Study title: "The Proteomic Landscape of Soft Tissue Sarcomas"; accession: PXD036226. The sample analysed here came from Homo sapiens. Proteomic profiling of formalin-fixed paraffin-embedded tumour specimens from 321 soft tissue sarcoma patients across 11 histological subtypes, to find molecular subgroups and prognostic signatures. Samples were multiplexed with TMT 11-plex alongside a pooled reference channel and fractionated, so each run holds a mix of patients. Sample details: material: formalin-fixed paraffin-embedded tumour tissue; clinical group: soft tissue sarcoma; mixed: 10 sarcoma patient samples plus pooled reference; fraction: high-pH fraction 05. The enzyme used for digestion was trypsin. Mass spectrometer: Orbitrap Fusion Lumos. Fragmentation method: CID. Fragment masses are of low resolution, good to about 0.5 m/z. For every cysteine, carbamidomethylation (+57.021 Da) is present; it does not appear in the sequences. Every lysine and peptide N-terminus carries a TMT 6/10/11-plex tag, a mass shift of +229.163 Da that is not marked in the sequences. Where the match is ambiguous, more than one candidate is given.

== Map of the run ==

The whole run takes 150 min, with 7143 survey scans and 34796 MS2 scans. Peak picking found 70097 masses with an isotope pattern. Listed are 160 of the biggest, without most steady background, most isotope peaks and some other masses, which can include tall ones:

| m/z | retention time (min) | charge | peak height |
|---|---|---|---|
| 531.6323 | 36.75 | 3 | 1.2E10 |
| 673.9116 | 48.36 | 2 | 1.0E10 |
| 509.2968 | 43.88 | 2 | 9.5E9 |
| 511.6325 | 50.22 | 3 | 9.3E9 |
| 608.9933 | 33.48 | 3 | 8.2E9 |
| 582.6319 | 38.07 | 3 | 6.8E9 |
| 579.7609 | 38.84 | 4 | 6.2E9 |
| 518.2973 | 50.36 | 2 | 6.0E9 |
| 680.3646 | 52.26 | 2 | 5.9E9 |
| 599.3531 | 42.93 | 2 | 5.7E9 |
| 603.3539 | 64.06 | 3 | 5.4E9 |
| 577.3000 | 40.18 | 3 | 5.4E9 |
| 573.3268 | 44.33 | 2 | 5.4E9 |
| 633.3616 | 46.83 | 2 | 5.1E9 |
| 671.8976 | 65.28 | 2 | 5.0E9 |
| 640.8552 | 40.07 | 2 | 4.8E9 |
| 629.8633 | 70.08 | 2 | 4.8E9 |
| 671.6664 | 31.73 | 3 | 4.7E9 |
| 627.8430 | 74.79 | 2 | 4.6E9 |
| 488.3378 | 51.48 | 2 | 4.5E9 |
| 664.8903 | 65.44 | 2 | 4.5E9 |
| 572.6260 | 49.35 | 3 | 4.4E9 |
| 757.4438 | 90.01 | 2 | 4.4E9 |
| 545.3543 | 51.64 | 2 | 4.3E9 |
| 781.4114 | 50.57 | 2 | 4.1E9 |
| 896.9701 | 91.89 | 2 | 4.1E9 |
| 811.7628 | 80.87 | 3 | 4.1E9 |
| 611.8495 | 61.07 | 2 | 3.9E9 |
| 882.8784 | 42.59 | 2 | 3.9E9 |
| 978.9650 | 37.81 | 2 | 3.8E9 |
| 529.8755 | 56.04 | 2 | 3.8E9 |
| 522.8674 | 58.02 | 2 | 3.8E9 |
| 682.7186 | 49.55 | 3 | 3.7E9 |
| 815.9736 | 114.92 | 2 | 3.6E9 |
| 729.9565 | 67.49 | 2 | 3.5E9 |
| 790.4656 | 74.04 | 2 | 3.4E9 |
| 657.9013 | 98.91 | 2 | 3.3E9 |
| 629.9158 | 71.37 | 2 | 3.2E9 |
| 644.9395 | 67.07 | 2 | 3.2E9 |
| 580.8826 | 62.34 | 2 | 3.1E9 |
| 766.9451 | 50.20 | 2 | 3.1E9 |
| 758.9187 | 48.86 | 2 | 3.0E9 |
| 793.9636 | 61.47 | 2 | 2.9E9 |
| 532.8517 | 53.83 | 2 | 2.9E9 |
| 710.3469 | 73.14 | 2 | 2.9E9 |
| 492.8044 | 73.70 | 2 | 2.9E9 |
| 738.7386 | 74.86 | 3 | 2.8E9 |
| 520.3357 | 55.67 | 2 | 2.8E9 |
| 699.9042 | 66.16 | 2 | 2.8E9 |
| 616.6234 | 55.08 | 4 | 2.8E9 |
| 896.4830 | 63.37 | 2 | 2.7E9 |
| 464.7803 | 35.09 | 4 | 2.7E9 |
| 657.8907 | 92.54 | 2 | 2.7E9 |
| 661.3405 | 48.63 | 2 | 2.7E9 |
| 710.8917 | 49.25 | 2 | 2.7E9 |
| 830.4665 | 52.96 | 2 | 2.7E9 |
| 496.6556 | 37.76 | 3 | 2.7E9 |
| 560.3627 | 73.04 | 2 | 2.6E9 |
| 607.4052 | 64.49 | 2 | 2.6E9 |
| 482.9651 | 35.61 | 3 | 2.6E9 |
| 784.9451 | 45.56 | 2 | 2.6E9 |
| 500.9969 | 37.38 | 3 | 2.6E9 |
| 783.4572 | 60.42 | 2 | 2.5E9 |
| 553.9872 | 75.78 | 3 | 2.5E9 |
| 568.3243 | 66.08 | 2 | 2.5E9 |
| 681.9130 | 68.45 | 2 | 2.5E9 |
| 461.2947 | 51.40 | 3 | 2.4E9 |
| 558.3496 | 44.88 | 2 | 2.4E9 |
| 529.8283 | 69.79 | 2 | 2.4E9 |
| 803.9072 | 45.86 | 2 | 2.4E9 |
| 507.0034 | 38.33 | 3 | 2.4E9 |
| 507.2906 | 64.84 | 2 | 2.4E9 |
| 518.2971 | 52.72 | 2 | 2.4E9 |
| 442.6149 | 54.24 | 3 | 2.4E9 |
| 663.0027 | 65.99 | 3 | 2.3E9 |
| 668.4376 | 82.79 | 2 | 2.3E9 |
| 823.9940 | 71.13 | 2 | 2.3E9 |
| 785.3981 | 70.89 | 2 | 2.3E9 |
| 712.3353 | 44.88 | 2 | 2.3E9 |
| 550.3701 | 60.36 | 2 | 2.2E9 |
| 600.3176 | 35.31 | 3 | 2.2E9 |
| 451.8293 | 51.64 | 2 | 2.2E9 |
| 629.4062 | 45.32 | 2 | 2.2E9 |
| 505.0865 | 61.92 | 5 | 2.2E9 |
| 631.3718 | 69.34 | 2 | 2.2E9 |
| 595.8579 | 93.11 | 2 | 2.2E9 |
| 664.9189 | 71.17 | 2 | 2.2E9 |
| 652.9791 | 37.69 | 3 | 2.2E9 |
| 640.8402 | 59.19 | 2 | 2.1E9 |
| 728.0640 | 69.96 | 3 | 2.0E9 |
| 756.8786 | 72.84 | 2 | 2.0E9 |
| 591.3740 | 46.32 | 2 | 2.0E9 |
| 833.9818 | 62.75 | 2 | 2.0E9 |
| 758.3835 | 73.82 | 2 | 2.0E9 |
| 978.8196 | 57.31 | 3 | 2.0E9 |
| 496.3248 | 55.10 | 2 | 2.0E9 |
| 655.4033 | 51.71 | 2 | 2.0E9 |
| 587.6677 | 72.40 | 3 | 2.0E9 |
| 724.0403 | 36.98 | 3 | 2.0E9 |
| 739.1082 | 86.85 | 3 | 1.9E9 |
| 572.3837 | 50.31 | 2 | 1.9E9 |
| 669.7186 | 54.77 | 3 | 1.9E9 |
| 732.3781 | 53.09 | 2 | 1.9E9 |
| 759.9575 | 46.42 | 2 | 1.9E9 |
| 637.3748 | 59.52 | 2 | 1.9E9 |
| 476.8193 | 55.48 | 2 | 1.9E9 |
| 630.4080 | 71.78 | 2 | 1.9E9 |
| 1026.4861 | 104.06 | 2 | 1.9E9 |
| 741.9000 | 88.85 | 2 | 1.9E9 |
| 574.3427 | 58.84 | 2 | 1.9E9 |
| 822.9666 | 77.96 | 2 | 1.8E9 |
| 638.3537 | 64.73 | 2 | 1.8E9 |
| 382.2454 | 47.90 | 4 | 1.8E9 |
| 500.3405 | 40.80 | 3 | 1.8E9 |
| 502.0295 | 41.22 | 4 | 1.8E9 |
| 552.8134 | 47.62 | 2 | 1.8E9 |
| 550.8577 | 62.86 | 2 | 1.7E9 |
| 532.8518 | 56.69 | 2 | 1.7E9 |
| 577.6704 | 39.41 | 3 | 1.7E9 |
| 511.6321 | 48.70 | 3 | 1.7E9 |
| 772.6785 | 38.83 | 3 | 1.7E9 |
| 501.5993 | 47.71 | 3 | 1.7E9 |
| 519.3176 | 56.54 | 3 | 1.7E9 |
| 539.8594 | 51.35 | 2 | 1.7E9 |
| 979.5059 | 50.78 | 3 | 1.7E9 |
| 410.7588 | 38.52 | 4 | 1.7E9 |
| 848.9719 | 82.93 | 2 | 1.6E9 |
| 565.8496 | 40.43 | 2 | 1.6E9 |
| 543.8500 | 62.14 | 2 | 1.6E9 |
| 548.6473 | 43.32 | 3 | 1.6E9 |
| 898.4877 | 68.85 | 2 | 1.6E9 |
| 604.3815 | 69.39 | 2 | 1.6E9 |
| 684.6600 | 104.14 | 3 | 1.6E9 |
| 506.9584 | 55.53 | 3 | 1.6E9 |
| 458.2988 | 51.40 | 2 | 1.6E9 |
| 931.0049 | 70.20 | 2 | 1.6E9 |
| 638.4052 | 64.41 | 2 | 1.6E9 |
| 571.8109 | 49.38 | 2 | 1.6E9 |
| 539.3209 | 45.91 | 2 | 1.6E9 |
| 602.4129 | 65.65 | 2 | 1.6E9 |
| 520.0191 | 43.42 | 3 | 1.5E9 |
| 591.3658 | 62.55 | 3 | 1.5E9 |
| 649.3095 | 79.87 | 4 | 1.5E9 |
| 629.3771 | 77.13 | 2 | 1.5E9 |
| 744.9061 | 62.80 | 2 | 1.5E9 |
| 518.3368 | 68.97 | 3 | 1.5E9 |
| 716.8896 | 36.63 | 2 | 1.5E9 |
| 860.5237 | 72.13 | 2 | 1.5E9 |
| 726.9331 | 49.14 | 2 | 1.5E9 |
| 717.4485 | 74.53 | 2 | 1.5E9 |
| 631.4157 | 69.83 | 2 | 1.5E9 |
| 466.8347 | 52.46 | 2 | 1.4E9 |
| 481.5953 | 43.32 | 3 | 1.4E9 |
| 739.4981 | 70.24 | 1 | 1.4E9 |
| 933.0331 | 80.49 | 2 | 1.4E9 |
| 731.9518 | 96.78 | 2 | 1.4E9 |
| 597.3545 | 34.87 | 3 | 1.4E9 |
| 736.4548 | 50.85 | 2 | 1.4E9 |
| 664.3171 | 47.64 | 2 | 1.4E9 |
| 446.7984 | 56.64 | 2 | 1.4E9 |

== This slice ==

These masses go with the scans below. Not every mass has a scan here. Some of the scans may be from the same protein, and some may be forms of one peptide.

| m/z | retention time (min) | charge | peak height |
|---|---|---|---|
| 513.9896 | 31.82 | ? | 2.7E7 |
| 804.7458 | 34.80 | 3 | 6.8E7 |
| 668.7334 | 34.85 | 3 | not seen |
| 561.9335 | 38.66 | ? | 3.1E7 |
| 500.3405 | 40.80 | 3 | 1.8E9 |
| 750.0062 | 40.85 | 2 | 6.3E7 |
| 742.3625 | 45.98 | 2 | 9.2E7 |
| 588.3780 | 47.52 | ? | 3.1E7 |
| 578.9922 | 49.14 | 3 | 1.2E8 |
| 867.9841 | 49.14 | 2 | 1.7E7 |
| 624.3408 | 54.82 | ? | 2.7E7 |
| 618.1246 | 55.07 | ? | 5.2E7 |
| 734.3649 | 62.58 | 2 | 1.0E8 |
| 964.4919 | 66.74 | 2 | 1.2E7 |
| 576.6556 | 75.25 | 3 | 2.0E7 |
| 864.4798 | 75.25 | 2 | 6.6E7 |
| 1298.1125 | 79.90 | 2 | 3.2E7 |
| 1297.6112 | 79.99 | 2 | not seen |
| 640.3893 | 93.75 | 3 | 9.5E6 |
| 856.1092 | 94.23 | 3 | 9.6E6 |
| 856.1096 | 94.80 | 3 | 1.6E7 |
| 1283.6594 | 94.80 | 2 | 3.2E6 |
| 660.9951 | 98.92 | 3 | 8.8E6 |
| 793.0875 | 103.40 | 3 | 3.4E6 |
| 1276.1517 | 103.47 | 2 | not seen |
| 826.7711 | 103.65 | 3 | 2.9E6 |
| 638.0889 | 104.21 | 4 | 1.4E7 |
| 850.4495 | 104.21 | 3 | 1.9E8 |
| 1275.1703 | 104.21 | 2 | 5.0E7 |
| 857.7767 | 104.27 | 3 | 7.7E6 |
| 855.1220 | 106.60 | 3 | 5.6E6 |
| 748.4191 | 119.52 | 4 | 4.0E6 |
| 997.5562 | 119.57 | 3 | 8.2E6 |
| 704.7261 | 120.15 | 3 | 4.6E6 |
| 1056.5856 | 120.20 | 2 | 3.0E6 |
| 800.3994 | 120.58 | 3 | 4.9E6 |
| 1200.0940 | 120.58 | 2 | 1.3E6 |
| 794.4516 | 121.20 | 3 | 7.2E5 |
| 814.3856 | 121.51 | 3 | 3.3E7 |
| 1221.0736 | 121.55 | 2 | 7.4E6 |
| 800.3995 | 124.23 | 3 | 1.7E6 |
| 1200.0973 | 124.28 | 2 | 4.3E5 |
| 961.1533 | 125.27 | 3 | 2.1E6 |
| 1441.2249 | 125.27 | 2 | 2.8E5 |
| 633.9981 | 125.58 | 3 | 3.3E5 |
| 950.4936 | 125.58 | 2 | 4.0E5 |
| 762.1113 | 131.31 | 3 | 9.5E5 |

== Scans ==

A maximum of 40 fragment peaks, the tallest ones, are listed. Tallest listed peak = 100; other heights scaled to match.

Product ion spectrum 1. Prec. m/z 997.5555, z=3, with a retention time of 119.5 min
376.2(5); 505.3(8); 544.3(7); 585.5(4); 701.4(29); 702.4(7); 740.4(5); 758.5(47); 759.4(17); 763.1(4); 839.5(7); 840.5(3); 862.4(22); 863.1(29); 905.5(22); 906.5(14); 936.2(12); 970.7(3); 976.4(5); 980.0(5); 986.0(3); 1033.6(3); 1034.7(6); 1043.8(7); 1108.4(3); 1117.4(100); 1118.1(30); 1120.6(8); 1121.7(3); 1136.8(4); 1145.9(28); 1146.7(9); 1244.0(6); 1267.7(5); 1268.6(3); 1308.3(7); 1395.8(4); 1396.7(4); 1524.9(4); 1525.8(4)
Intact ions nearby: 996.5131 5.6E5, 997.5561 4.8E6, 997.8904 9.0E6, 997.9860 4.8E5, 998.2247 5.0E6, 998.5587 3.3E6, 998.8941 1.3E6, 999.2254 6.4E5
Fragment ions: 376.2 y1 | 505.3 y2 | 544.3 b3 | 701.4 y4 | 702.4 y4 iso1 | 758.5 y5 | 759.4 y5 iso1 | 763.1 b12(2+) | 839.5 b6 | 840.5 b6 iso1 | 862.4 b14(2+) | 905.5 y6 | 906.5 y6 iso1 | 936.2 b15(2+) | 970.7 b16-H2O(2+) | 980.0 b16(2+) | 1033.6 y7 | 1034.7 b17-H2O(2+) | 1043.8 b17(2+) | 1117.4 b18(2+) | 1120.6 y8 | 1121.7 y8 iso1 | 1145.9 b19(2+) | 1308.3 b22(2+) | 1395.8 b11 | 1524.9 b12 | 1525.8 b12 iso1
Top hit: NLSPVVSNELLEQAFSQFGPVEK, 0.99

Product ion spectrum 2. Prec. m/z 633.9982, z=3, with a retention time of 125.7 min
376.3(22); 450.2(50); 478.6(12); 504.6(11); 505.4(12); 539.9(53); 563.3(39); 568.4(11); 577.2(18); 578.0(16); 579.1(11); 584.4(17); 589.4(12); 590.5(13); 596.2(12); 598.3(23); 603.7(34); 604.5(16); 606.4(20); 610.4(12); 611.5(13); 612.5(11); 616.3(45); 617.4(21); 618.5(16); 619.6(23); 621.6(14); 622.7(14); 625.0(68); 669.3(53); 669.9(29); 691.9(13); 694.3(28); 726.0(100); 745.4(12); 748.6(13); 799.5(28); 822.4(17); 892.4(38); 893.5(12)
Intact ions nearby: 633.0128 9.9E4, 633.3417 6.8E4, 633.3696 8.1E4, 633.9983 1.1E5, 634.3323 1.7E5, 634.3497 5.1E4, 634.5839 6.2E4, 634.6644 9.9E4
Fragment ions: 450.2 y3 | 539.9 b7(2+) | 563.3 y4 | 603.7 b8(2+) | 669.3 b9(2+) | 694.3 y5 | 726.0 b10(2+) | 745.4 b5 | 799.5 b11(2+) | 822.4 y6 | 892.4 b6 | 893.5 b6 iso1
Top hit: ETIGDFWQMIFQR, 0.99

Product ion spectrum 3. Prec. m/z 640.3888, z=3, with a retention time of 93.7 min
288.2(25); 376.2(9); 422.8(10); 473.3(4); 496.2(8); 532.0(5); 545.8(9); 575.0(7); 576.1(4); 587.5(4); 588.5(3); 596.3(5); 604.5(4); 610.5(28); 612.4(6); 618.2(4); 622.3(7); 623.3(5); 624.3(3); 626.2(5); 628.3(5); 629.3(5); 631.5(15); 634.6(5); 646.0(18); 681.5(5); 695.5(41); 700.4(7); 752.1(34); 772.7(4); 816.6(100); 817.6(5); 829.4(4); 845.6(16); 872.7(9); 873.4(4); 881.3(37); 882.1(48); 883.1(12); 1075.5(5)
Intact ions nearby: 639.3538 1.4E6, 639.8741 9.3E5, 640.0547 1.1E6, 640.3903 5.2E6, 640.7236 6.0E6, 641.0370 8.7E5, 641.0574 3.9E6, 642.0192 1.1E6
Fragment ions: 288.2 y2 | 422.8 b4(2+) | 545.8 b6(2+) | 610.5 b7(2+) | 612.4 y5-NH3 | 629.3 y5 | 634.6 precursor-H2O(3+) | 646.0 b8(2+) | 695.5 b9(2+) | 700.4 y6 | 752.1 b10(2+) | 816.6 b11(2+) | 829.4 y7 | 872.7 b12(2+) | 1075.5 y9
Top hit: GGKE(me)FVEAVLELR, 0.75

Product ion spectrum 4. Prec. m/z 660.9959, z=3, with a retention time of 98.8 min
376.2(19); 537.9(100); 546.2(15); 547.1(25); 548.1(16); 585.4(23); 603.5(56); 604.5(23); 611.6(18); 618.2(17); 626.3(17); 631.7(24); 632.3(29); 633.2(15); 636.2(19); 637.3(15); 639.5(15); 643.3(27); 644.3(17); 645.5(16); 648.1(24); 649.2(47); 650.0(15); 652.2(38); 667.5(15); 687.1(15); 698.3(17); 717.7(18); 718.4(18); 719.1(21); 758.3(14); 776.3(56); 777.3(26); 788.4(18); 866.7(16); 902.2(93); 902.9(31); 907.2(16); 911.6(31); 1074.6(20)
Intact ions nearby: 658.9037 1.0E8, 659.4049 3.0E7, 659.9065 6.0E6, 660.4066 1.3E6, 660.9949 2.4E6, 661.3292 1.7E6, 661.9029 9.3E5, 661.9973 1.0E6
Fragment ions: 537.9 b8(2+) | 547.1 y4 | 603.5 b9(2+) | 626.3 b4 | 631.7 b10(2+) | 648.1 y5 | 667.5 b11(2+) | 718.4 b12(2+) | 719.1 y6 | 776.3 y7 | 777.3 y7 iso1 | 866.7 b14(2+) | 902.2 b15(2+) | 907.2 y8 | 911.6 b7 | 1074.6 b8
Top hit: VILALGDYMGATCHAC, 0.99

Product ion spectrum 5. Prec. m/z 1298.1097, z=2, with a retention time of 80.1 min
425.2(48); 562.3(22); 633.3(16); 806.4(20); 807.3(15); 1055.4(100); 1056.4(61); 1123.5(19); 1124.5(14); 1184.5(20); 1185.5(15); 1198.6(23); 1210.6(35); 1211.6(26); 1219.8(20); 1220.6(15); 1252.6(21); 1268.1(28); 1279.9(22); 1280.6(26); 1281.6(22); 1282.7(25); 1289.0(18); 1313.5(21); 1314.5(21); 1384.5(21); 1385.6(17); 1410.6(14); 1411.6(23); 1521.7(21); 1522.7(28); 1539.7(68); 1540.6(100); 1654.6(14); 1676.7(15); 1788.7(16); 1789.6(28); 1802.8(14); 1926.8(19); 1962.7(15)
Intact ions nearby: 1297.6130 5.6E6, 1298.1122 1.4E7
Fragment ions: 425.2 y3 | 562.3 b3 | 633.3 b4 | 806.4 y6 | 1055.4 b7 | 1056.4 b7 iso1 | 1123.5 y9 | 1124.5 y9 iso1 | 1184.5 b8 | 1185.5 b8 iso1 | 1210.6 y10 | 1211.6 y10 iso1 | 1281.6 y11 | 1313.5 b9 | 1314.5 b9 iso1 | 1384.5 b10 | 1385.6 b10 iso1 | 1410.6 y12 | 1521.7 y13-H2O | 1522.7 y13-NH3 | 1539.7 y13 | 1654.6 y14 | 1788.7 b14
Top hit: NAFACFDEEASGFIHEDHLR as its M+1 isotope, 0.98

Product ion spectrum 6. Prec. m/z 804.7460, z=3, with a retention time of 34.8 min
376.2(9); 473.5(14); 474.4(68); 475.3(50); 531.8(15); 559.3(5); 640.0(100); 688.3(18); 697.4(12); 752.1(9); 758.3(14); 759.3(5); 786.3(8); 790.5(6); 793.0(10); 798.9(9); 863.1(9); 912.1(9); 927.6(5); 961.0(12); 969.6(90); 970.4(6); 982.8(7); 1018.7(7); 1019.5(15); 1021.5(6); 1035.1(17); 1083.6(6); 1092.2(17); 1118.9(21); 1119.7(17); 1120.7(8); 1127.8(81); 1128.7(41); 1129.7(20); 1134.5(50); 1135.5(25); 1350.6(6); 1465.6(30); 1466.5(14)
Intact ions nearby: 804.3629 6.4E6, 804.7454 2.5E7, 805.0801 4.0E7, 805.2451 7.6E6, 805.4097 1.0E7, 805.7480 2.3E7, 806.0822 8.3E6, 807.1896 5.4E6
Fragment ions: 376.2 y1 | 474.4 y4(2+) | 475.3 y2 | 531.8 y5(2+) | 559.3 b3 | 640.0 y7(2+) | 688.3 b4 | 697.4 y8(2+) | 786.3 b5-NH3 | 798.9 precursor-H2O(3+) | 863.1 y11(2+) | 912.1 b12(2+) | 927.6 y12(2+) | 969.6 b13(2+) | 1019.5 b7 | 1035.1 y14(2+) | 1134.5 b8 | 1135.5 b8 iso1 | 1350.6 b10 | 1465.6 b11 | 1466.5 b11 iso1
Top hit: NSQEDSEDSEDKDVK, 0.99

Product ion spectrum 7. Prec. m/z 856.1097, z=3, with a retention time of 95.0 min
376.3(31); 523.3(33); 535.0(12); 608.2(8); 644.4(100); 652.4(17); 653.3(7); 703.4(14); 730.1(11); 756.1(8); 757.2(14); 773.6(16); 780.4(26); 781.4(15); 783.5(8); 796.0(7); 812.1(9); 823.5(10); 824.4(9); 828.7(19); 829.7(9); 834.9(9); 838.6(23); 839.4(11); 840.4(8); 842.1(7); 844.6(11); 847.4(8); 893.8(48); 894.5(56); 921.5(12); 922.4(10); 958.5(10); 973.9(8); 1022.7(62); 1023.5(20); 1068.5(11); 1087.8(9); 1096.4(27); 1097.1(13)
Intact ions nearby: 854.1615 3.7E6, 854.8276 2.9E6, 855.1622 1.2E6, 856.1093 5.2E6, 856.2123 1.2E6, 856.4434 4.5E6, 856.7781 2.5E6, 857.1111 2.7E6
Fragment ions: 376.3 y1 | 523.3 y2 | 608.2 b9(2+) | 652.4 y3 | 653.3 y3 iso1 | 703.4 b5 | 730.1 b11(2+) | 773.6 b12(2+) | 780.4 y4 | 781.4 y4 iso1 | 823.5 y11(2+) | 893.8 b14(2+) or y5 | 921.5 b7 | 1022.7 b16(2+) | 1068.5 b8 | 1096.4 b17(2+)
Top hit: ATSN(deam)VFAM(ox)FDQSQIQEFK, 0.85

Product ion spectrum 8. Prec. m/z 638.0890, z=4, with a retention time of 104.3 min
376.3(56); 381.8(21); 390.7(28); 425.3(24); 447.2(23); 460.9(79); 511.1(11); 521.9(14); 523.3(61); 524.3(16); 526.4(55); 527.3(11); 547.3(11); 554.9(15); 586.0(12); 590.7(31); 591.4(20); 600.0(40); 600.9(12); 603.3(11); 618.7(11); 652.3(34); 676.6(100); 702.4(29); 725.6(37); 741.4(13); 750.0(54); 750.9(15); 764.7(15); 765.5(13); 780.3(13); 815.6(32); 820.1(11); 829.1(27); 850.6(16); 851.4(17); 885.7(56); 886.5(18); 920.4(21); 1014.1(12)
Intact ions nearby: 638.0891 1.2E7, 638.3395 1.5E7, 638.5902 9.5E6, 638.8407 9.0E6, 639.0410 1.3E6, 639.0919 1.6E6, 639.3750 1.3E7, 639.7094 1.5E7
Against scan 7, the neutral mass is about 16.98 Da lighter. Shared peaks include scan 7's y1, y2, y3 and y4. Shifted by that mass, divided by the ion's charge: scan 7's b9(2+) to 600.0, b12(2+) to 764.7, b16(2+) to 1014.1.
Fragment ions: 376.3 y1 | 390.7 y4(2+) | 447.2 y5(2+) | 460.9 b7(2+) | 523.3 y2 | 524.3 y2 iso1 | 526.4 b8(2+) | 554.9 y7(2+) | 600.0 b9(2+) | 603.3 b4 | 652.3 y3 | 676.6 y9(2+) | 702.4 b5 | 750.0 y10(2+) | 764.7 b12(2+) | 780.3 y4 | 815.6 y11(2+) | 820.1 b13-H2O(2+) | 829.1 b13(2+) | 851.4 y12(2+) | 885.7 b14(2+) | 920.4 b7 | 1014.1 b16(2+)
Top hit: ATSNVFAMFDQSQIQEFK, 0.99

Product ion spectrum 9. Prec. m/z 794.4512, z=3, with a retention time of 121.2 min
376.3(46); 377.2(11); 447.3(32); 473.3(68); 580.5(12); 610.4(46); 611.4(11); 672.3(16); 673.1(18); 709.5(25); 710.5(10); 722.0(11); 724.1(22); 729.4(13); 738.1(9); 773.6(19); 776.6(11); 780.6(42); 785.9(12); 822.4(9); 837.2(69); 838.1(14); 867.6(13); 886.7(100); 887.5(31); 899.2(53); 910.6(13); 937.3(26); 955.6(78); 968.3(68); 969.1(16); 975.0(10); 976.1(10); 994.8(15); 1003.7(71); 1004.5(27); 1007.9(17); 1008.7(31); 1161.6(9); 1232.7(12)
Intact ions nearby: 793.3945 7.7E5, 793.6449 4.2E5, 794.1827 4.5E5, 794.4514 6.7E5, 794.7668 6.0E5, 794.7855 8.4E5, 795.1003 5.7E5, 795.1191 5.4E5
Fragment ions: 376.3 y1 | 447.3 y2 | 610.4 y3 | 611.4 y3 iso1 | 709.5 y4 | 710.5 y4 iso1 | 724.1 b11(2+) | 780.6 b12(2+) | 822.4 y5 | 837.2 b13(2+) | 886.7 b14(2+) | 968.3 b15(2+) | 1003.7 b16(2+) | 1161.6 b8 | 1232.7 b9
Top hit: FWITN(deam)GPDADVLIVYAK, 0.80

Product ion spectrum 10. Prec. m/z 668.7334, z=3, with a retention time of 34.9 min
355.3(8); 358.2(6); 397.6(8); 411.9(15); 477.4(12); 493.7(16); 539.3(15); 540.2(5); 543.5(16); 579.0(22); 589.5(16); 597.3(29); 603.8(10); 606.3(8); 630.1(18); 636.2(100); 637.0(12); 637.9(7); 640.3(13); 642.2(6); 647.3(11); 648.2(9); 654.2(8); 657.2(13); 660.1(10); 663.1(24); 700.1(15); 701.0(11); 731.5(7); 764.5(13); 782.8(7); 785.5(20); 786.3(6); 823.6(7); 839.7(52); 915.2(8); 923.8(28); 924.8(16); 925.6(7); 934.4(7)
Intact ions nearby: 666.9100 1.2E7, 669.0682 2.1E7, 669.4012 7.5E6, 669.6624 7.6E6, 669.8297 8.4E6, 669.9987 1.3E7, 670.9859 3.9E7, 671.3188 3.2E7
Fragment ions: 358.2 y1-H2O | 477.4 y2 | 543.5 b6(2+) | 579.0 b7(2+) | 606.3 y3 | 636.2 b8(2+) | 663.1 precursor-H2O(3+) | 700.1 b9(2+) | 764.5 b10(2+)
Top hit: GKQAE(me)VANQETK, 0.85

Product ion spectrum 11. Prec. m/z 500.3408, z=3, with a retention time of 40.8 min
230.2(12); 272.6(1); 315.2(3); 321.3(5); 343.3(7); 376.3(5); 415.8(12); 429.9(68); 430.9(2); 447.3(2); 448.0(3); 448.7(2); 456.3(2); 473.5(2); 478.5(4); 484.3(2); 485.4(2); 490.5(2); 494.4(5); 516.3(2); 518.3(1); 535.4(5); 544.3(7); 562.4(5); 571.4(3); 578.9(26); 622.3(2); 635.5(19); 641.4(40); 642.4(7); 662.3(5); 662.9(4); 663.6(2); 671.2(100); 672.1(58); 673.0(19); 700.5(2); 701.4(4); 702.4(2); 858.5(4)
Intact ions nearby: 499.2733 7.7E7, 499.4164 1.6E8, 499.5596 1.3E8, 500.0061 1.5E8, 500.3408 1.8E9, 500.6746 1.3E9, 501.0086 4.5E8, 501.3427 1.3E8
Fragment ions: 315.2 a1 | 321.3 y4(2+) | 343.3 b1 | 376.3 y1 | 429.9 b4(2+) | 447.3 y2 | 478.5 b5(2+) | 535.4 y6(2+) | 544.3 y3 | 562.4 b7(2+) | 578.9 y7(2+) | 641.4 y4 | 642.4 y4 iso1 | 858.5 b4
Top hit: LSAKPPAK, 0.99

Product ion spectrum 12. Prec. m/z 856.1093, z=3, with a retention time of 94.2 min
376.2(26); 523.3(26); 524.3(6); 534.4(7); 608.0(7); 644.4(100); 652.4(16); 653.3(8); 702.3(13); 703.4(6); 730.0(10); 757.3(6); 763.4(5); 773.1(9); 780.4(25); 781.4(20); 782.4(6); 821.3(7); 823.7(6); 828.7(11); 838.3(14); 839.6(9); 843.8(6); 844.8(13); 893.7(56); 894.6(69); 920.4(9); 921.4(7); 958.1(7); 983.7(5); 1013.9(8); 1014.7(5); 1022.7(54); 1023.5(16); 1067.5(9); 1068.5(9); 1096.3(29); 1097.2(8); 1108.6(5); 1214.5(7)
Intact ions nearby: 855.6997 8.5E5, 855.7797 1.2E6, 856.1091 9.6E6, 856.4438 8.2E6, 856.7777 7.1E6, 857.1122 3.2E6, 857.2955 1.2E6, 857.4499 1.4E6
The same precursor as scan 7. A modification may sit on another residue here, which would move the fragments between the two sites. The peaks in common include that scan's b12(2+), b16(2+), b17(2+), y1, y2, y3, y4 and y11(2+).
Fragment ions: 376.2 y1 | 523.3 y2 | 524.3 y2 iso1 | 608.0 b9(2+) | 652.4 y3 | 653.3 y3 iso1 | 702.3 b5 | 703.4 b5 iso1 | 730.0 b11(2+) | 763.4 y4-NH3 | 773.1 b12(2+) | 780.4 y4 | 821.3 a6 | 823.7 y11(2+) | 893.7 b14(2+) or y5 | 920.4 b7 | 921.4 b7 iso1 | 958.1 b15(2+) | 1022.7 b16(2+) | 1067.5 b8 | 1096.3 b17(2+) | 1108.6 y7 | 1214.5 b9
Top hit: ATSNVFAM(ox)FDQ(deam)SQIQEFK, 0.70; ATSN(deam)VFAM(ox)FDQSQIQEFK, 0.15; ATSNVFAM(ox)FDQSQIQ(deam)EFK, 0.05
The doubt is over which residue is modified.

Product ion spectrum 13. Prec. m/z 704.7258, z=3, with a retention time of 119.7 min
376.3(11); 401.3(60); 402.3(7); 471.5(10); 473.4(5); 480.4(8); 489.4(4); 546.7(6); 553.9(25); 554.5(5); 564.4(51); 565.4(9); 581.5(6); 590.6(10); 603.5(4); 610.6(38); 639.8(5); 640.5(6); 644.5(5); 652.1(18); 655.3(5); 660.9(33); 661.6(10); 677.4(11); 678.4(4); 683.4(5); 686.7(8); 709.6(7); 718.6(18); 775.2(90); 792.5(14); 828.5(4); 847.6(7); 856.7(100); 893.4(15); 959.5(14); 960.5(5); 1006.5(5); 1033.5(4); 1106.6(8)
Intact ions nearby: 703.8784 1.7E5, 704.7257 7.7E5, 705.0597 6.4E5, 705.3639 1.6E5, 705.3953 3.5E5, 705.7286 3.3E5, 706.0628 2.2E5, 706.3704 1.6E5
Fragment ions: 401.3 y3 | 402.3 y3 iso1 | 480.4 b7(2+) | 553.9 b8(2+) | 564.4 y4 | 565.4 y4 iso1 | 610.6 b9(2+) | 644.5 b4 | 652.1 b10-H2O(2+) | 660.9 b10(2+) | 677.4 y5 | 678.4 y5 iso1 | 709.6 b11-H2O(2+) | 718.6 b11(2+) | 775.2 b12(2+) | 792.5 y6 | 828.5 b6-H2O | 847.6 b13-H2O(2+) | 856.7 b13(2+) | 893.4 y7 | 959.5 b7 | 1006.5 y8 | 1106.6 b8
Top hit: STLIN(deam)SLFLTDLYPER, 0.95

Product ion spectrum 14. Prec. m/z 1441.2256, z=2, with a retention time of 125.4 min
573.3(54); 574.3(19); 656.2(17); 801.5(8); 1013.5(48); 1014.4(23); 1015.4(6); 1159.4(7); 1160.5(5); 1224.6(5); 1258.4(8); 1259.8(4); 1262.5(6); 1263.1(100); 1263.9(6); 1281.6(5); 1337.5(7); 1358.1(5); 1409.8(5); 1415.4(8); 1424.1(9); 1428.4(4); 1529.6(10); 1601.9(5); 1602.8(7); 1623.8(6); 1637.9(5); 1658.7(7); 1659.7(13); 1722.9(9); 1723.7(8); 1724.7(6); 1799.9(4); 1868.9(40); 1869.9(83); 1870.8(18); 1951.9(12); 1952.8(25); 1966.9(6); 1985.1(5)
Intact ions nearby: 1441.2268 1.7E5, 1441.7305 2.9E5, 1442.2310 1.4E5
Fragment ions: 573.3 y5 | 574.3 y5 iso1 | 801.5 y7 | 1013.5 b6 | 1014.4 b6 iso1 | 1159.4 y11 | 1160.5 y11 iso1 | 1258.4 y12 | 1601.9 y15 | 1623.8 b12 | 1658.7 y16 | 1722.9 b13 | 1723.7 b13 iso1 | 1868.9 y18 | 1966.9 y19-NH3
Top hit: QPPWCDPLGPFVVGGEDLDPFGPR, 0.90

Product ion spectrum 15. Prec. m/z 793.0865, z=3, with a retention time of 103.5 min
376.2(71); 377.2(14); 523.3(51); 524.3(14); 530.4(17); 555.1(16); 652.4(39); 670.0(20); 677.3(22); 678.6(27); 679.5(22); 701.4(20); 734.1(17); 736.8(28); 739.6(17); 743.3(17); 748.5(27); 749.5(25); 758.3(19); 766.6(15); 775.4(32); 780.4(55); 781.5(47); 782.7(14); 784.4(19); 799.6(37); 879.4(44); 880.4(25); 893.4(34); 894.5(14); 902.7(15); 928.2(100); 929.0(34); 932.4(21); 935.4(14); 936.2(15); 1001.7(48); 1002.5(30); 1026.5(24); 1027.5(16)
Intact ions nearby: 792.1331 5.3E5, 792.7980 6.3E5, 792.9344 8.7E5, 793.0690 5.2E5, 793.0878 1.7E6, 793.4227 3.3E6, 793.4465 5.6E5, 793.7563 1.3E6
Relative to scan 8, this peptide measures about 172.09 Da lighter. Shared peaks include that scan's y1, y2, y3 and y4. Moved by the same mass, divided by the ion's charge: that scan's b5 to 530.4 (b3 here), b7 to 748.5 (b5 here), b14(2+) to 799.6 (b12(2+) here), b16(2+) to 928.2 (b14(2+) here).
Fragment ions: 376.2 y1 | 377.2 y1 iso1 | 523.3 y2 | 524.3 y2 iso1 | 530.4 b3 | 652.4 y3 | 670.0 b10-H2O(2+) | 677.3 b4 | 748.5 b5 | 780.4 y4 | 799.6 b12(2+) | 879.4 b6 | 880.4 b6 iso1 | 893.4 y5 | 894.5 y5 iso1 | 928.2 b14(2+) | 1001.7 b15(2+) | 1026.5 b7 | 1027.5 b7 iso1
Top hit: SNVFAMFDQSQIQEFK, 0.99

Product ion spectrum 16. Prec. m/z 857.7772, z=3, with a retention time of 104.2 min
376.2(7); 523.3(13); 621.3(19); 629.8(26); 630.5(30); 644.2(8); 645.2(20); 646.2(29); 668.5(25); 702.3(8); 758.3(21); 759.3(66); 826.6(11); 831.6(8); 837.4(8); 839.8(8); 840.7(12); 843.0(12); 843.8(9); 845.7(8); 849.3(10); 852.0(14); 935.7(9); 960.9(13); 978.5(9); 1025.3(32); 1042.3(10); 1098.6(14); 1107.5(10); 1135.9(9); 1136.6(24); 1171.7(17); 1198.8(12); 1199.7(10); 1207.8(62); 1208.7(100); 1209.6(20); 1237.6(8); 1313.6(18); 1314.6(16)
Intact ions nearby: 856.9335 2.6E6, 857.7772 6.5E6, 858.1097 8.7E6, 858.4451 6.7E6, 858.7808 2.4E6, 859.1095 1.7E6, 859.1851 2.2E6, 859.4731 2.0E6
Fragment ions: nothing assigned
Top hit: no confident match

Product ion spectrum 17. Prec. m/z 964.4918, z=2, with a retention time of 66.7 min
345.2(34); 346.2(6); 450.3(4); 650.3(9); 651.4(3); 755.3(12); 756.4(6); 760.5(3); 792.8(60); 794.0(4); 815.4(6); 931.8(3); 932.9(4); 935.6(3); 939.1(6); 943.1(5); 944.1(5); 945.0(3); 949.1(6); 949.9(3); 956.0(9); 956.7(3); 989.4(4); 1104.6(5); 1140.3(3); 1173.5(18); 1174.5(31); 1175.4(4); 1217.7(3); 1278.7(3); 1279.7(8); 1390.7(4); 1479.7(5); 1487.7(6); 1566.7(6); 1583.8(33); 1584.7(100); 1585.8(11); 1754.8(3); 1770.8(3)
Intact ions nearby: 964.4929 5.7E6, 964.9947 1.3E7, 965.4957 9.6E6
Fragment ions: 345.2 b1 | 450.3 y3 | 650.3 y5 | 651.4 y5 iso1 | 755.3 b5 | 756.4 b5 iso1 | 792.8 y14(2+) | 989.4 y8 | 1173.5 y10 | 1278.7 b10 | 1566.7 y14-NH3 | 1583.8 y14
Top hit: DPPSEPSPLEAEFQR, 0.90

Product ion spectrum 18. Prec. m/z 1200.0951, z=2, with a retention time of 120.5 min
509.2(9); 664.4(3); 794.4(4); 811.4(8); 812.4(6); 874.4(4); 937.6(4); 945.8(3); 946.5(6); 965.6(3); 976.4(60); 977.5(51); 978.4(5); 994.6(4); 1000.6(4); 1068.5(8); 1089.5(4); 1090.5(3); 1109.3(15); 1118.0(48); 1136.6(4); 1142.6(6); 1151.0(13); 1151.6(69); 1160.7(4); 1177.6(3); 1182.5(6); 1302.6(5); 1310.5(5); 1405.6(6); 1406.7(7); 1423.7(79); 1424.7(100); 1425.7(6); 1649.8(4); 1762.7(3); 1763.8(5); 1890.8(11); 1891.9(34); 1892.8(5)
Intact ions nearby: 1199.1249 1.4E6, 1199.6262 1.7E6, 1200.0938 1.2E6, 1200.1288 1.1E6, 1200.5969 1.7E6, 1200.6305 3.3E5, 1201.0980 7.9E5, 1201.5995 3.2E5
Fragment ions: 509.2 y4 | 874.4 b6 | 976.4 y8 | 1089.5 y9 | 1090.5 y9 iso1 | 1136.6 b8 | 1310.5 b10 | 1405.6 b11-H2O | 1406.7 b11-NH3 | 1423.7 b11 | 1762.7 b14 | 1890.8 b15
Top hit: LEDGTEFDSSLPQNQPFVF, 0.90

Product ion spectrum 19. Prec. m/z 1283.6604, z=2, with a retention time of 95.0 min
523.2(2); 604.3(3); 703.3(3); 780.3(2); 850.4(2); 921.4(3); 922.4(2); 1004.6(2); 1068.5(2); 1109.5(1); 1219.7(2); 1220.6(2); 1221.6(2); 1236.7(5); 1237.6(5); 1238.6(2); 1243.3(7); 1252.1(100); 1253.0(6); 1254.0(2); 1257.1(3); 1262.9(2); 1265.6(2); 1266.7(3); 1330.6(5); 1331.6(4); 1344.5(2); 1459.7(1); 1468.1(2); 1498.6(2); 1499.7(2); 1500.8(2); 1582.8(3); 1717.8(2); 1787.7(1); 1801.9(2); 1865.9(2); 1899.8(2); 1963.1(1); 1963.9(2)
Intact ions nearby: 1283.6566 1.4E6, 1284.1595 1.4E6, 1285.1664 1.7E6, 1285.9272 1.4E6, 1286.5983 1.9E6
Same neutral mass as scan 7, in a different charge state and at about the same time. The peaks in common include scan 7's b5, b7, b8, y2 and y4.
Fragment ions: 523.2 y2 | 604.3 b4 | 703.3 b5 | 780.3 y4 | 850.4 b6 | 921.4 b7 | 922.4 b7 iso1 | 1004.6 y6-NH3 | 1068.5 b8 | 1236.7 y8 | 1330.6 b10 | 1331.6 b10 iso1
Top hit: ATSN(deam)VFAM(ox)FDQSQIQEFK, 0.90

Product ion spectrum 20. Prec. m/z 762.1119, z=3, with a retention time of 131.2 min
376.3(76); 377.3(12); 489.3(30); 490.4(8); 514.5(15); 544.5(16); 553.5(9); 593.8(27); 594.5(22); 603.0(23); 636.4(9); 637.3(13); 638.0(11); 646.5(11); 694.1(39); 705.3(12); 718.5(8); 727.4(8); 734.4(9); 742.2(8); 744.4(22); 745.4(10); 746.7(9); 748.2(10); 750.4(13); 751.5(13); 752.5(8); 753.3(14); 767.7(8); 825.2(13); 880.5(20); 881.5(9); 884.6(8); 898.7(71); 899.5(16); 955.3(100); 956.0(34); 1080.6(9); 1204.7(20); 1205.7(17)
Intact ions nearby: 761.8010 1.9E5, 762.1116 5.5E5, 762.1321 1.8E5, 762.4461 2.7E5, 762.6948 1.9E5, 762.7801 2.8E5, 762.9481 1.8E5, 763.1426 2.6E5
Fragment ions: 376.3 y1 | 377.3 y1 iso1 | 489.3 y2 | 490.4 y2 iso1 | 544.5 b8-H2O(2+) | 553.5 b8(2+) | 593.8 b9-H2O(2+) | 603.0 b9(2+) | 636.4 y3 | 637.3 b10-H2O(2+) | 646.5 b10(2+) | 694.1 b11-H2O(2+) | 705.3 y10(2+) | 734.4 y4-NH3 | 751.5 y4 | 767.7 b12(2+) | 825.2 b13(2+) | 880.5 y5 | 881.5 y5 iso1 | 898.7 b14(2+) | 955.3 b15(2+) | 1080.6 y7 | 1204.7 b9 | 1205.7 b9 iso1
Top hit: AFPAFLQTVSLEDFLK, 0.90

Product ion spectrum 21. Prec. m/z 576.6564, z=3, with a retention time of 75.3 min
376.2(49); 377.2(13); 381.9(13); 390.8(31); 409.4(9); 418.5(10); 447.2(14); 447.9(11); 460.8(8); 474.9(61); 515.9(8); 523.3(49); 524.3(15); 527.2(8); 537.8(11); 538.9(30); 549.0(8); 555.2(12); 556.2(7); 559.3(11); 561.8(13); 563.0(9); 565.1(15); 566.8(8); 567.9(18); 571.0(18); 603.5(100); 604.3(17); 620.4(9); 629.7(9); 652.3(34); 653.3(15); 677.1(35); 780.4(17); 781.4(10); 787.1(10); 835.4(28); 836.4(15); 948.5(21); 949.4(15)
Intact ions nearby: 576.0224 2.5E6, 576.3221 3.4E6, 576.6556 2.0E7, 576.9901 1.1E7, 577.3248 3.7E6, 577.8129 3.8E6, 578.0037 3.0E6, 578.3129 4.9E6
Against scan 15, this peptide measures about 649.29 Da lighter. Recurring here: that scan's y1, y2, y3 and y4. Shifted by that mass, divided by the ion's charge: that scan's b12(2+) to 474.9 (b6(2+) here), b14(2+) to 603.5 (b8(2+) here), b15(2+) to 677.1 (b9(2+) here).
Fragment ions: 376.2 y1 | 390.8 y4(2+) | 409.4 b5-H2O(2+) | 418.5 b5(2+) | 447.2 y5(2+) | 474.9 b6(2+) | 523.3 y2 | 524.3 y2 iso1 | 538.9 b7(2+) | 555.2 y7(2+) | 603.5 b8(2+) | 620.4 b3 | 652.3 y3 | 653.3 y3 iso1 | 677.1 b9(2+) | 780.4 y4 | 781.4 y4 iso1 | 835.4 b5 | 836.4 b5 iso1 | 948.5 b6 | 949.4 b6 iso1
Top hit: FDQSQIQEFK, 0.99

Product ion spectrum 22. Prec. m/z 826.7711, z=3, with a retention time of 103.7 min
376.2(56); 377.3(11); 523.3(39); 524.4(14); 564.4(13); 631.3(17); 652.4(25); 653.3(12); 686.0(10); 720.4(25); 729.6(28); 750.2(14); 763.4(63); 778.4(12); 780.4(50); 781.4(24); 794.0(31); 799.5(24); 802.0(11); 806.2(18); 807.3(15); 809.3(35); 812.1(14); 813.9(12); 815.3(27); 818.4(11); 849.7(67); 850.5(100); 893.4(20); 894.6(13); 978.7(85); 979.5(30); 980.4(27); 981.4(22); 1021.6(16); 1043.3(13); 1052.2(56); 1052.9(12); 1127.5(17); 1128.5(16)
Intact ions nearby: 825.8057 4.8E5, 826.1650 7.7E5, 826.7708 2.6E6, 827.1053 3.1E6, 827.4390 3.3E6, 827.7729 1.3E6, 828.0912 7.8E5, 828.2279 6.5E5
Compared with scan 8, the neutral mass is about 71.04 Da lighter. Shared peaks include scan 8's y1, y2, y3, y4, y10(2+) and y11(2+). Shifted by that mass, divided by the ion's charge: scan 8's b5 to 631.3 (b4 here), b9(2+) to 564.4 (b8(2+) here), b12(2+) to 729.6 (b11(2+) here), b14(2+) to 849.7 (b13(2+) here), b16(2+) to 978.7 (b15(2+) here).
Fragment ions: 376.2 y1 | 377.3 y1 iso1 | 523.3 y2 | 524.4 y2 iso1 | 564.4 b8(2+) | 631.3 b4 | 652.4 y3 | 653.3 y3 iso1 | 686.0 b10(2+) | 720.4 b11-H2O(2+) | 729.6 b11(2+) | 750.2 y10(2+) | 763.4 y4-NH3 | 778.4 b5 | 780.4 y4 | 781.4 y4 iso1 | 815.3 y11(2+) | 849.7 b13(2+) | 893.4 y5 | 894.6 y5 iso1 | 978.7 b15(2+) | 1021.6 y6 | 1052.2 b16(2+) | 1127.5 b8
Top hit: TSNVFAMFDQSQIQEFK, 0.99

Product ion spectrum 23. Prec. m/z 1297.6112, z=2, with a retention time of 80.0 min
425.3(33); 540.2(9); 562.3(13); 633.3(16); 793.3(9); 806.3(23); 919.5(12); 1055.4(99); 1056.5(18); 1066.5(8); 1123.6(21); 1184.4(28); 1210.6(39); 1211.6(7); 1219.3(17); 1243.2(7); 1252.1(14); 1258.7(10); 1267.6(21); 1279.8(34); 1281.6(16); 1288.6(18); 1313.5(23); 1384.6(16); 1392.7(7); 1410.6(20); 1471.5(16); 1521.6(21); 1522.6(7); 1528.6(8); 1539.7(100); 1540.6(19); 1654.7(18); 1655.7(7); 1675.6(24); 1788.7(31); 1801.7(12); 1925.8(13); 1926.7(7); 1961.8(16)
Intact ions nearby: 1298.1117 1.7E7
Fragment ions: 425.3 y3 | 540.2 y4 | 562.3 b3 | 633.3 b4 | 793.3 b5 | 806.3 y6 | 919.5 y7 | 1055.4 b7 | 1056.5 b7 iso1 | 1066.5 y8 | 1123.6 y9 | 1184.4 b8 | 1210.6 y10 | 1211.6 y10 iso1 | 1281.6 y11 | 1288.6 precursor-H2O(2+) | 1313.5 b9 | 1384.6 b10 | 1392.7 y12-H2O | 1410.6 y12 | 1471.5 b11 | 1521.6 y13-H2O | 1528.6 b12 | 1539.7 y13 | 1540.6 y13 iso1 | 1654.7 y14 | 1655.7 y14 iso1 | 1675.6 b13 | 1788.7 b14 | 1801.7 y15 | 1925.8 b15 | 1926.7 b15 iso1 | 1961.8 y16
Top hit: NAFACFDEEASGFIHEDHLR, 0.99

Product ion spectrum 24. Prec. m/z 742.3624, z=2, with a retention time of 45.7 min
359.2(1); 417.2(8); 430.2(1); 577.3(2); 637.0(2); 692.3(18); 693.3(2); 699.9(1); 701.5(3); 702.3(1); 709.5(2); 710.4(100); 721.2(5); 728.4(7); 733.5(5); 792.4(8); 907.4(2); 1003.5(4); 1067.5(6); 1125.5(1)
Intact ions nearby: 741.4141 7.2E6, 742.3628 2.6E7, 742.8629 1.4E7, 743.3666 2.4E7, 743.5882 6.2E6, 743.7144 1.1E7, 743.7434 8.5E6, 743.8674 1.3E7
Fragment ions: 359.2 b1 | 417.2 y3 | 430.2 b2 | 577.3 b3 | 692.3 b4 | 693.3 b4 iso1 | 733.5 precursor-H2O(2+) | 792.4 y6 | 1067.5 b7
Top hit: EAFN(deam)M(ox)IDQNR, 0.99

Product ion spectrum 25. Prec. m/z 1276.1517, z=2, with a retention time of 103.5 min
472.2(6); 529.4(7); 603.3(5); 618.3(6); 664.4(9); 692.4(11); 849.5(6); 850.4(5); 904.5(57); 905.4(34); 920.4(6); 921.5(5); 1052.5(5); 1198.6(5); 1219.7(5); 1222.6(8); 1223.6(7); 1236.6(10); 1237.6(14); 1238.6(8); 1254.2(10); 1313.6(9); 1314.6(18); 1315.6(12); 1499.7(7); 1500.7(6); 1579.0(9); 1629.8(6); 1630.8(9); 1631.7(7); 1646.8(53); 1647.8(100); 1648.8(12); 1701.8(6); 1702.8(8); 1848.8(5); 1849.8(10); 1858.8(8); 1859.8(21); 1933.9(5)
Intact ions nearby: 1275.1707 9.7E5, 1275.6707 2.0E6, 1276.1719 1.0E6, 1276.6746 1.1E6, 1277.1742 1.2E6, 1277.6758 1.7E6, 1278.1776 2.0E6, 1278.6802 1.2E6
Fragment ions: 472.2 b3-NH3 | 904.5 b7-NH3 | 905.4 b7-NH3 iso1 | 1052.5 b8 | 1219.7 y8-H2O | 1237.6 y8 | 1238.6 y8 iso1 | 1314.6 b10 | 1315.6 b10 iso1 | 1499.7 y10 | 1500.7 y10 iso1 | 1630.8 y11 | 1631.7 y11 iso1 | 1701.8 y12 | 1848.8 y13
Top hit: ATSN(deam)VFAMFDQ(deam)SQIQEFK, 0.20; ATSN(deam)VFAMFDQSQIQ(deam)EFK, 0.20; ATSN(deam)VFAMFDQSQ(deam)IQEFK, 0.15
The doubt is over which residue is modified.

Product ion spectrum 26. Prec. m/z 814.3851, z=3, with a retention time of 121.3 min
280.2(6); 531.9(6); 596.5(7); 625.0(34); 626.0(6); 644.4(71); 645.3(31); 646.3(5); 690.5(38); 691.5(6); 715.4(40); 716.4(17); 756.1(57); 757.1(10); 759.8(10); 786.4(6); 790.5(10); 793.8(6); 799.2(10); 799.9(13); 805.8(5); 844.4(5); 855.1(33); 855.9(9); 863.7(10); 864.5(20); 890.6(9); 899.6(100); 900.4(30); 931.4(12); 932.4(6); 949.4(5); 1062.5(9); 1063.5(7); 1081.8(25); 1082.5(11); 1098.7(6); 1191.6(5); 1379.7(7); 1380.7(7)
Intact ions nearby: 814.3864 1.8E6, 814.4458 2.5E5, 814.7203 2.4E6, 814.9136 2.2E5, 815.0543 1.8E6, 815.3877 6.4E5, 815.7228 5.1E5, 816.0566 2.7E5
Fragment ions: 280.2 y2 | 596.5 b8(2+) | 625.0 b9(2+) | 644.4 y6 | 645.3 y6 iso1 | 690.5 b10(2+) | 715.4 y7 | 716.4 y7 iso1 | 756.1 b11(2+) | 786.4 b5 | 790.5 b12-H2O(2+) | 799.2 b12(2+) | 844.4 y8 | 855.1 b13-H2O(2+) | 863.7 b13(2+) | 890.6 b14-H2O(2+) | 899.6 b14(2+) | 931.4 y9 or b6-H2O | 949.4 b6 | 1062.5 y10 or b7 | 1081.8 b18(2+) | 1191.6 b8
Top hit: NPTDEYLEGMMSEAPGPINF, 0.99

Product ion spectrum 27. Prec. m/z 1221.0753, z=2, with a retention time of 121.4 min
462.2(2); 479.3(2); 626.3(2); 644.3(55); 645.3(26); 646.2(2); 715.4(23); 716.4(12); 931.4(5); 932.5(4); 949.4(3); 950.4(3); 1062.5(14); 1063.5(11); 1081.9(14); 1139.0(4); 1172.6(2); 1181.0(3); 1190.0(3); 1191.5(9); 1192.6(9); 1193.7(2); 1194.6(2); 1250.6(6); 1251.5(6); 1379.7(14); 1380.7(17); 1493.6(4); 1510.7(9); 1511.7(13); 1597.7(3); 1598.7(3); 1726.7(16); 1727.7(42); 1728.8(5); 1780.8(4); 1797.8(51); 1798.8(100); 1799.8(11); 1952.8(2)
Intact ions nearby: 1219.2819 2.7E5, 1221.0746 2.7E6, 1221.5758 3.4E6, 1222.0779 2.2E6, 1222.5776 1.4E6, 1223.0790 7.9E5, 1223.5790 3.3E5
Same neutral mass as scan 26, in a different charge state and at about the same time. Shared peaks include that scan's b6, b8, y6 and y7.
Fragment ions: 626.3 y6-H2O | 644.3 y6 | 645.3 y6 iso1 | 715.4 y7 | 716.4 y7 iso1 | 949.4 b6 | 1062.5 b7 or y10 | 1191.5 b8 | 1250.6 y12 | 1379.7 b10 or y13 | 1493.6 b11-NH3 | 1510.7 b11 | 1597.7 b12 | 1598.7 b12 iso1 | 1726.7 b13 | 1780.8 b14-NH3 | 1797.8 b14
Top hit: NPTDEYLEGMMSEAPGPINF, 0.90

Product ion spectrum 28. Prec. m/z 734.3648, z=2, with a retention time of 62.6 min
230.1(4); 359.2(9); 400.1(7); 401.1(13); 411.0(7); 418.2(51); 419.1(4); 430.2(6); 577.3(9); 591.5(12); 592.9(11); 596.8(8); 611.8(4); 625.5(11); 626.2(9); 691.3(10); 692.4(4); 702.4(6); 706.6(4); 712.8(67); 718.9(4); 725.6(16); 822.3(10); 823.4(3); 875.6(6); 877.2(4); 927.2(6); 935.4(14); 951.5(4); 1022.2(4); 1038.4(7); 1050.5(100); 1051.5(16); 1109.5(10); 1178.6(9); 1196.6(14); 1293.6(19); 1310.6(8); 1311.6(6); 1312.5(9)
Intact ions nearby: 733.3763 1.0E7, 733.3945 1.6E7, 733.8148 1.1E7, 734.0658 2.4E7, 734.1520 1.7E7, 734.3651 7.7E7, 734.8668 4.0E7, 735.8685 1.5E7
Relative to scan 24, the neutral mass is about 16.00 Da lighter. The peaks in common include scan 24's b1, b2 and b3.
Fragment ions: 359.2 b1 | 400.1 y3-H2O | 401.1 y3-NH3 | 418.2 y3 | 419.1 y3 iso1 | 430.2 b2 | 577.3 b3 | 691.3 b4 | 692.4 b4 iso1 | 725.6 precursor-H2O(2+) | 822.3 b5 | 823.4 b5 iso1 | 935.4 b6 | 1038.4 y8 | 1050.5 b7 | 1051.5 b7 iso1 | 1109.5 y9 | 1178.6 b8 | 1293.6 b9
Top hit: EAFNMIDQN(deam)R, 0.95

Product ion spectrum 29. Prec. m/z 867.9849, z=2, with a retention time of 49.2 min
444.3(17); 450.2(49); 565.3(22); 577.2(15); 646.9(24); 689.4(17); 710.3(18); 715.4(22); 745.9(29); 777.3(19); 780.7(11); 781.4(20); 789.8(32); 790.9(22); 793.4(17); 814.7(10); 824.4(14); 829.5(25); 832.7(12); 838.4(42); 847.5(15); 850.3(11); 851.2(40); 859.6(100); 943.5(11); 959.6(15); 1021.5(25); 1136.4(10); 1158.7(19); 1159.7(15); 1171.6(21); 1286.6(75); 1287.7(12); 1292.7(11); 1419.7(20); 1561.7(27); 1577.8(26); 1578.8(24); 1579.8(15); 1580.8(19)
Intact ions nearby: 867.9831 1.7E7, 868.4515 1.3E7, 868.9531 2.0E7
Fragment ions: 577.2 y5 | 777.3 y7 | 829.5 b3 | 1158.7 b6 | 1159.7 b6 iso1
Top hit: EKLEAEMEAAR, 0.99

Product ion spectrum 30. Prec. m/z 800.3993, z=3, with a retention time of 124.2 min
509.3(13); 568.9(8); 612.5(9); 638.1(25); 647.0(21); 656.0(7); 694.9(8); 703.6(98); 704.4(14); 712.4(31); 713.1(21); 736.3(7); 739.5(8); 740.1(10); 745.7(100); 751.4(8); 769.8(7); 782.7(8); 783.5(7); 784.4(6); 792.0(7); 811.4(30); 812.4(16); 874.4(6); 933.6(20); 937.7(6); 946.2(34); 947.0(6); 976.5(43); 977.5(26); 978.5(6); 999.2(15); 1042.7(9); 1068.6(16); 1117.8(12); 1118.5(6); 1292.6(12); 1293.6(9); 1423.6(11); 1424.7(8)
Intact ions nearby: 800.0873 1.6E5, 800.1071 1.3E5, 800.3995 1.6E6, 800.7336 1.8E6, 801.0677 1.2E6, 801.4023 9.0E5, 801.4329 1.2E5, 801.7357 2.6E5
The same neutral mass as scan 18, at another charge, but 4 min later. Shared peaks include scan 18's b6, b11, y4 and y8.
Fragment ions: 509.3 y4 | 568.9 b8(2+) | 612.5 b9(2+) | 647.0 b10-H2O(2+) | 656.0 b10(2+) | 703.6 b11-H2O(2+) | 712.4 b11(2+) | 751.4 y6 | 874.4 b6 | 946.2 b15(2+) | 976.5 y8 | 977.5 y8 iso1 | 1117.8 b18(2+) | 1118.5 b8-H2O | 1292.6 b10-H2O | 1293.6 b10-H2O iso1 | 1423.6 b11 | 1424.7 b11 iso1
Top hit: LEDGTEFDSSLPQNQPFVF, 0.90

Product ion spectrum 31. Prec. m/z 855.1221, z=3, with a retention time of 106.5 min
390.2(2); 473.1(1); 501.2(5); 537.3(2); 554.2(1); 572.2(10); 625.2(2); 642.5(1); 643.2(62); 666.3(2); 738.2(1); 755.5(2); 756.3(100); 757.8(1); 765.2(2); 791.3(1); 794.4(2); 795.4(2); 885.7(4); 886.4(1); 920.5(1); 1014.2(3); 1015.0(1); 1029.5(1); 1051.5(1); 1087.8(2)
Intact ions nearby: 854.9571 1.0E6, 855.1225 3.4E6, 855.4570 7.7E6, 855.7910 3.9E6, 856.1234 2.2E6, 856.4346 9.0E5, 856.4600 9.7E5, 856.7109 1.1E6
Fragment ions: 794.4 y4 | 885.7 b14(2+)
Top hit: ATSNVFAMFDQSQIQE(me)FK, 0.30

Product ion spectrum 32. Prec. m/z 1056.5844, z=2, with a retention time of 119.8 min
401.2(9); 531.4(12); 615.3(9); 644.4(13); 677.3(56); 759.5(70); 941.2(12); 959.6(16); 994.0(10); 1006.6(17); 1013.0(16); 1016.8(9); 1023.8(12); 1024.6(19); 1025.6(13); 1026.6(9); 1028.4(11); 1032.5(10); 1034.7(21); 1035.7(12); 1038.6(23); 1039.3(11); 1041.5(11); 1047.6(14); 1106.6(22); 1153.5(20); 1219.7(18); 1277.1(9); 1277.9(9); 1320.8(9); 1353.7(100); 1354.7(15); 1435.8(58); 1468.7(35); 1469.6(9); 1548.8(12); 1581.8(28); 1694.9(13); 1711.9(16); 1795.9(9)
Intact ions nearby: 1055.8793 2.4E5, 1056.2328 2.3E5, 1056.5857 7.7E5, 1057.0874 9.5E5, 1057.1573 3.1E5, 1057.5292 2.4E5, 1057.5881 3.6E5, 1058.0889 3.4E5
Same neutral mass as scan 13, in a different charge state and at about the same time. Shared peaks include that scan's b4, b7, b8, y3, y5 and y8.
Fragment ions: 401.2 y3 | 531.4 b3 | 644.4 b4 | 677.3 y5 | 759.5 b5 | 959.6 b7 | 1006.6 y8 | 1047.6 precursor-H2O(2+) | 1106.6 b8 | 1153.5 y9 | 1219.7 b9 | 1320.8 b10 | 1353.7 y11 | 1354.7 y11 iso1 | 1435.8 b11 | 1468.7 y12 | 1469.6 y12 iso1 | 1548.8 b12 | 1581.8 y13 | 1694.9 y14 | 1711.9 b13 | 1795.9 y15
Top hit: STLIN(deam)SLFLTDLYPER, 0.99

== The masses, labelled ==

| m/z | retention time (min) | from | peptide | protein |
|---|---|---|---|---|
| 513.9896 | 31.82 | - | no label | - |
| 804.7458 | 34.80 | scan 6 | NSQEDSEDSEDKDVK | NUCKS1 |
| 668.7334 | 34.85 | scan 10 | GKQAE(me)VANQETK | HMGN1 |
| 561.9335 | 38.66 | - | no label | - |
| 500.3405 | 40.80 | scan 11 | LSAKPPAK | HMGN1 |
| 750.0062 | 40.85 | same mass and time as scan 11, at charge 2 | LSAKPPAK | HMGN1 |
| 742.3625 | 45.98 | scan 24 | EAFN(deam)M(ox)IDQNR | MYL9 (or a close relative) |
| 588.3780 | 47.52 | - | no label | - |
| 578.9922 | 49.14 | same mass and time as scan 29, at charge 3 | EKLEAEMEAAR | PSPC1 |
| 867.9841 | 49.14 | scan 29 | EKLEAEMEAAR | PSPC1 |
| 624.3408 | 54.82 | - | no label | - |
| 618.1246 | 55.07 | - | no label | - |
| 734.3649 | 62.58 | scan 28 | EAFNMIDQN(deam)R | MYL9 (or a close relative) |
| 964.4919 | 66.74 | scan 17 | DPPSEPSPLEAEFQR | PTPRC |
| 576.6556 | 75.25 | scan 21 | FDQSQIQEFK | MYL9 (or a close relative) |
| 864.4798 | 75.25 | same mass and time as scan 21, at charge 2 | FDQSQIQEFK | MYL9 (or a close relative) |
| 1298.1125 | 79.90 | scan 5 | NAFACFDEEASGFIHEDHLR as its M+1 isotope | MYL9 |
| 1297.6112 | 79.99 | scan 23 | NAFACFDEEASGFIHEDHLR | MYL9 |
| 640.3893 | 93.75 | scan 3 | GGKE(me)FVEAVLELR (uncertain) | MACROH2A1, if the peptide is right |
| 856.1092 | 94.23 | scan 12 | ATSNVFAM(ox)FDQ(deam)SQIQEFK (site uncertain) | MYL9 (or a close relative) |
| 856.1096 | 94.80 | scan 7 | ATSN(deam)VFAM(ox)FDQSQIQEFK | MYL9 (or a close relative) |
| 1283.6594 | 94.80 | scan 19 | ATSN(deam)VFAM(ox)FDQSQIQEFK | MYL9 (or a close relative) |
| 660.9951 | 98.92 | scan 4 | VILALGDYMGATCHAC | EIF4A2 |
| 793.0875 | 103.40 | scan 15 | SNVFAMFDQSQIQEFK | MYL9 (or a close relative) |
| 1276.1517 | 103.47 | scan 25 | ATSN(deam)VFAMFDQ(deam)SQIQEFK (only a guess) | MYL9 (or a close relative), if the peptide is right |
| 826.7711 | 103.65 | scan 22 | TSNVFAMFDQSQIQEFK | MYL9 (or a close relative) |
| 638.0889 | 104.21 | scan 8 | ATSNVFAMFDQSQIQEFK | MYL9 (or a close relative) |
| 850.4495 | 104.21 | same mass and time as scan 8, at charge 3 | ATSNVFAMFDQSQIQEFK | MYL9 (or a close relative) |
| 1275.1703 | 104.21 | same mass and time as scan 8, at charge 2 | ATSNVFAMFDQSQIQEFK | MYL9 (or a close relative) |
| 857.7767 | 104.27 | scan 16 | no label | - |
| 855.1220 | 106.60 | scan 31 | ATSNVFAMFDQSQIQE(me)FK (only a guess) | MYL9 (or a close relative), if the peptide is right |
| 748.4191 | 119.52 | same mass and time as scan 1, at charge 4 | NLSPVVSNELLEQAFSQFGPVEK | PSPC1 |
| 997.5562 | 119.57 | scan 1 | NLSPVVSNELLEQAFSQFGPVEK | PSPC1 |
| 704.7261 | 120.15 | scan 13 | STLIN(deam)SLFLTDLYPER | SEPTIN2 |
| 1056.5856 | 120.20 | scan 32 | STLIN(deam)SLFLTDLYPER | SEPTIN2 |
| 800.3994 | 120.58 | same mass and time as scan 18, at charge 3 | LEDGTEFDSSLPQNQPFVF | FKBP2 |
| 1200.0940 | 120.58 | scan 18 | LEDGTEFDSSLPQNQPFVF | FKBP2 |
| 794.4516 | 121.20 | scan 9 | FWITN(deam)GPDADVLIVYAK (uncertain) | IVD, if the peptide is right |
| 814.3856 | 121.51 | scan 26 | NPTDEYLEGMMSEAPGPINF | MYL9 |
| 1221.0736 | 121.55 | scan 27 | NPTDEYLEGMMSEAPGPINF | MYL9 |
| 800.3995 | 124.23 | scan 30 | LEDGTEFDSSLPQNQPFVF | FKBP2 |
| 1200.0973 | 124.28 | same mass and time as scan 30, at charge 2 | LEDGTEFDSSLPQNQPFVF | FKBP2 |
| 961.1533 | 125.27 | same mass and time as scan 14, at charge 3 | QPPWCDPLGPFVVGGEDLDPFGPR | PSMF1 |
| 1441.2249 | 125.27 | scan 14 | QPPWCDPLGPFVVGGEDLDPFGPR | PSMF1 |
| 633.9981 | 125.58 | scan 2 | ETIGDFWQMIFQR | PTPRC |
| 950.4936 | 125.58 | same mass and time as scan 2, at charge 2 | ETIGDFWQMIFQR | PTPRC |
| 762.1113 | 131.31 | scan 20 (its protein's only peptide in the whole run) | AFPAFLQTVSLEDFLK | NDUFAF6 (rests on one peptide) |

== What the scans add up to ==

- Scans 1 and 29: 2 peptides of Paraspeckle component 1 (PSPC1, Q8WXF1). These scans cover residues 162-184 and 302-312 of its 523 residues.
- Scans 2 and 17: 2 peptides of Receptor-type tyrosine-protein phosphatase C (PTPRC, P08575). These scans cover residues 936-950 and 1041-1053 of its 1306 residues.
- Scans 5, 7, 8, 12, 15, 19, 21, 22, 23, 24, 26, 27 and 28: 7 peptides of Myosin regulatory light polypeptide 9 (MYL9, P24844). These scans cover residues 18-45, 64-83 and 105-124 of its 172 residues. 5 of the peptides could also come from a close relative. Scans 25 and 31 may belong here too.
- Scans 10 and 11: 2 peptides of Non-histone chromosomal protein HMG-14 (HMGN1, P05114). These scans cover residues 24-31 and 60-71 of its 100 residues.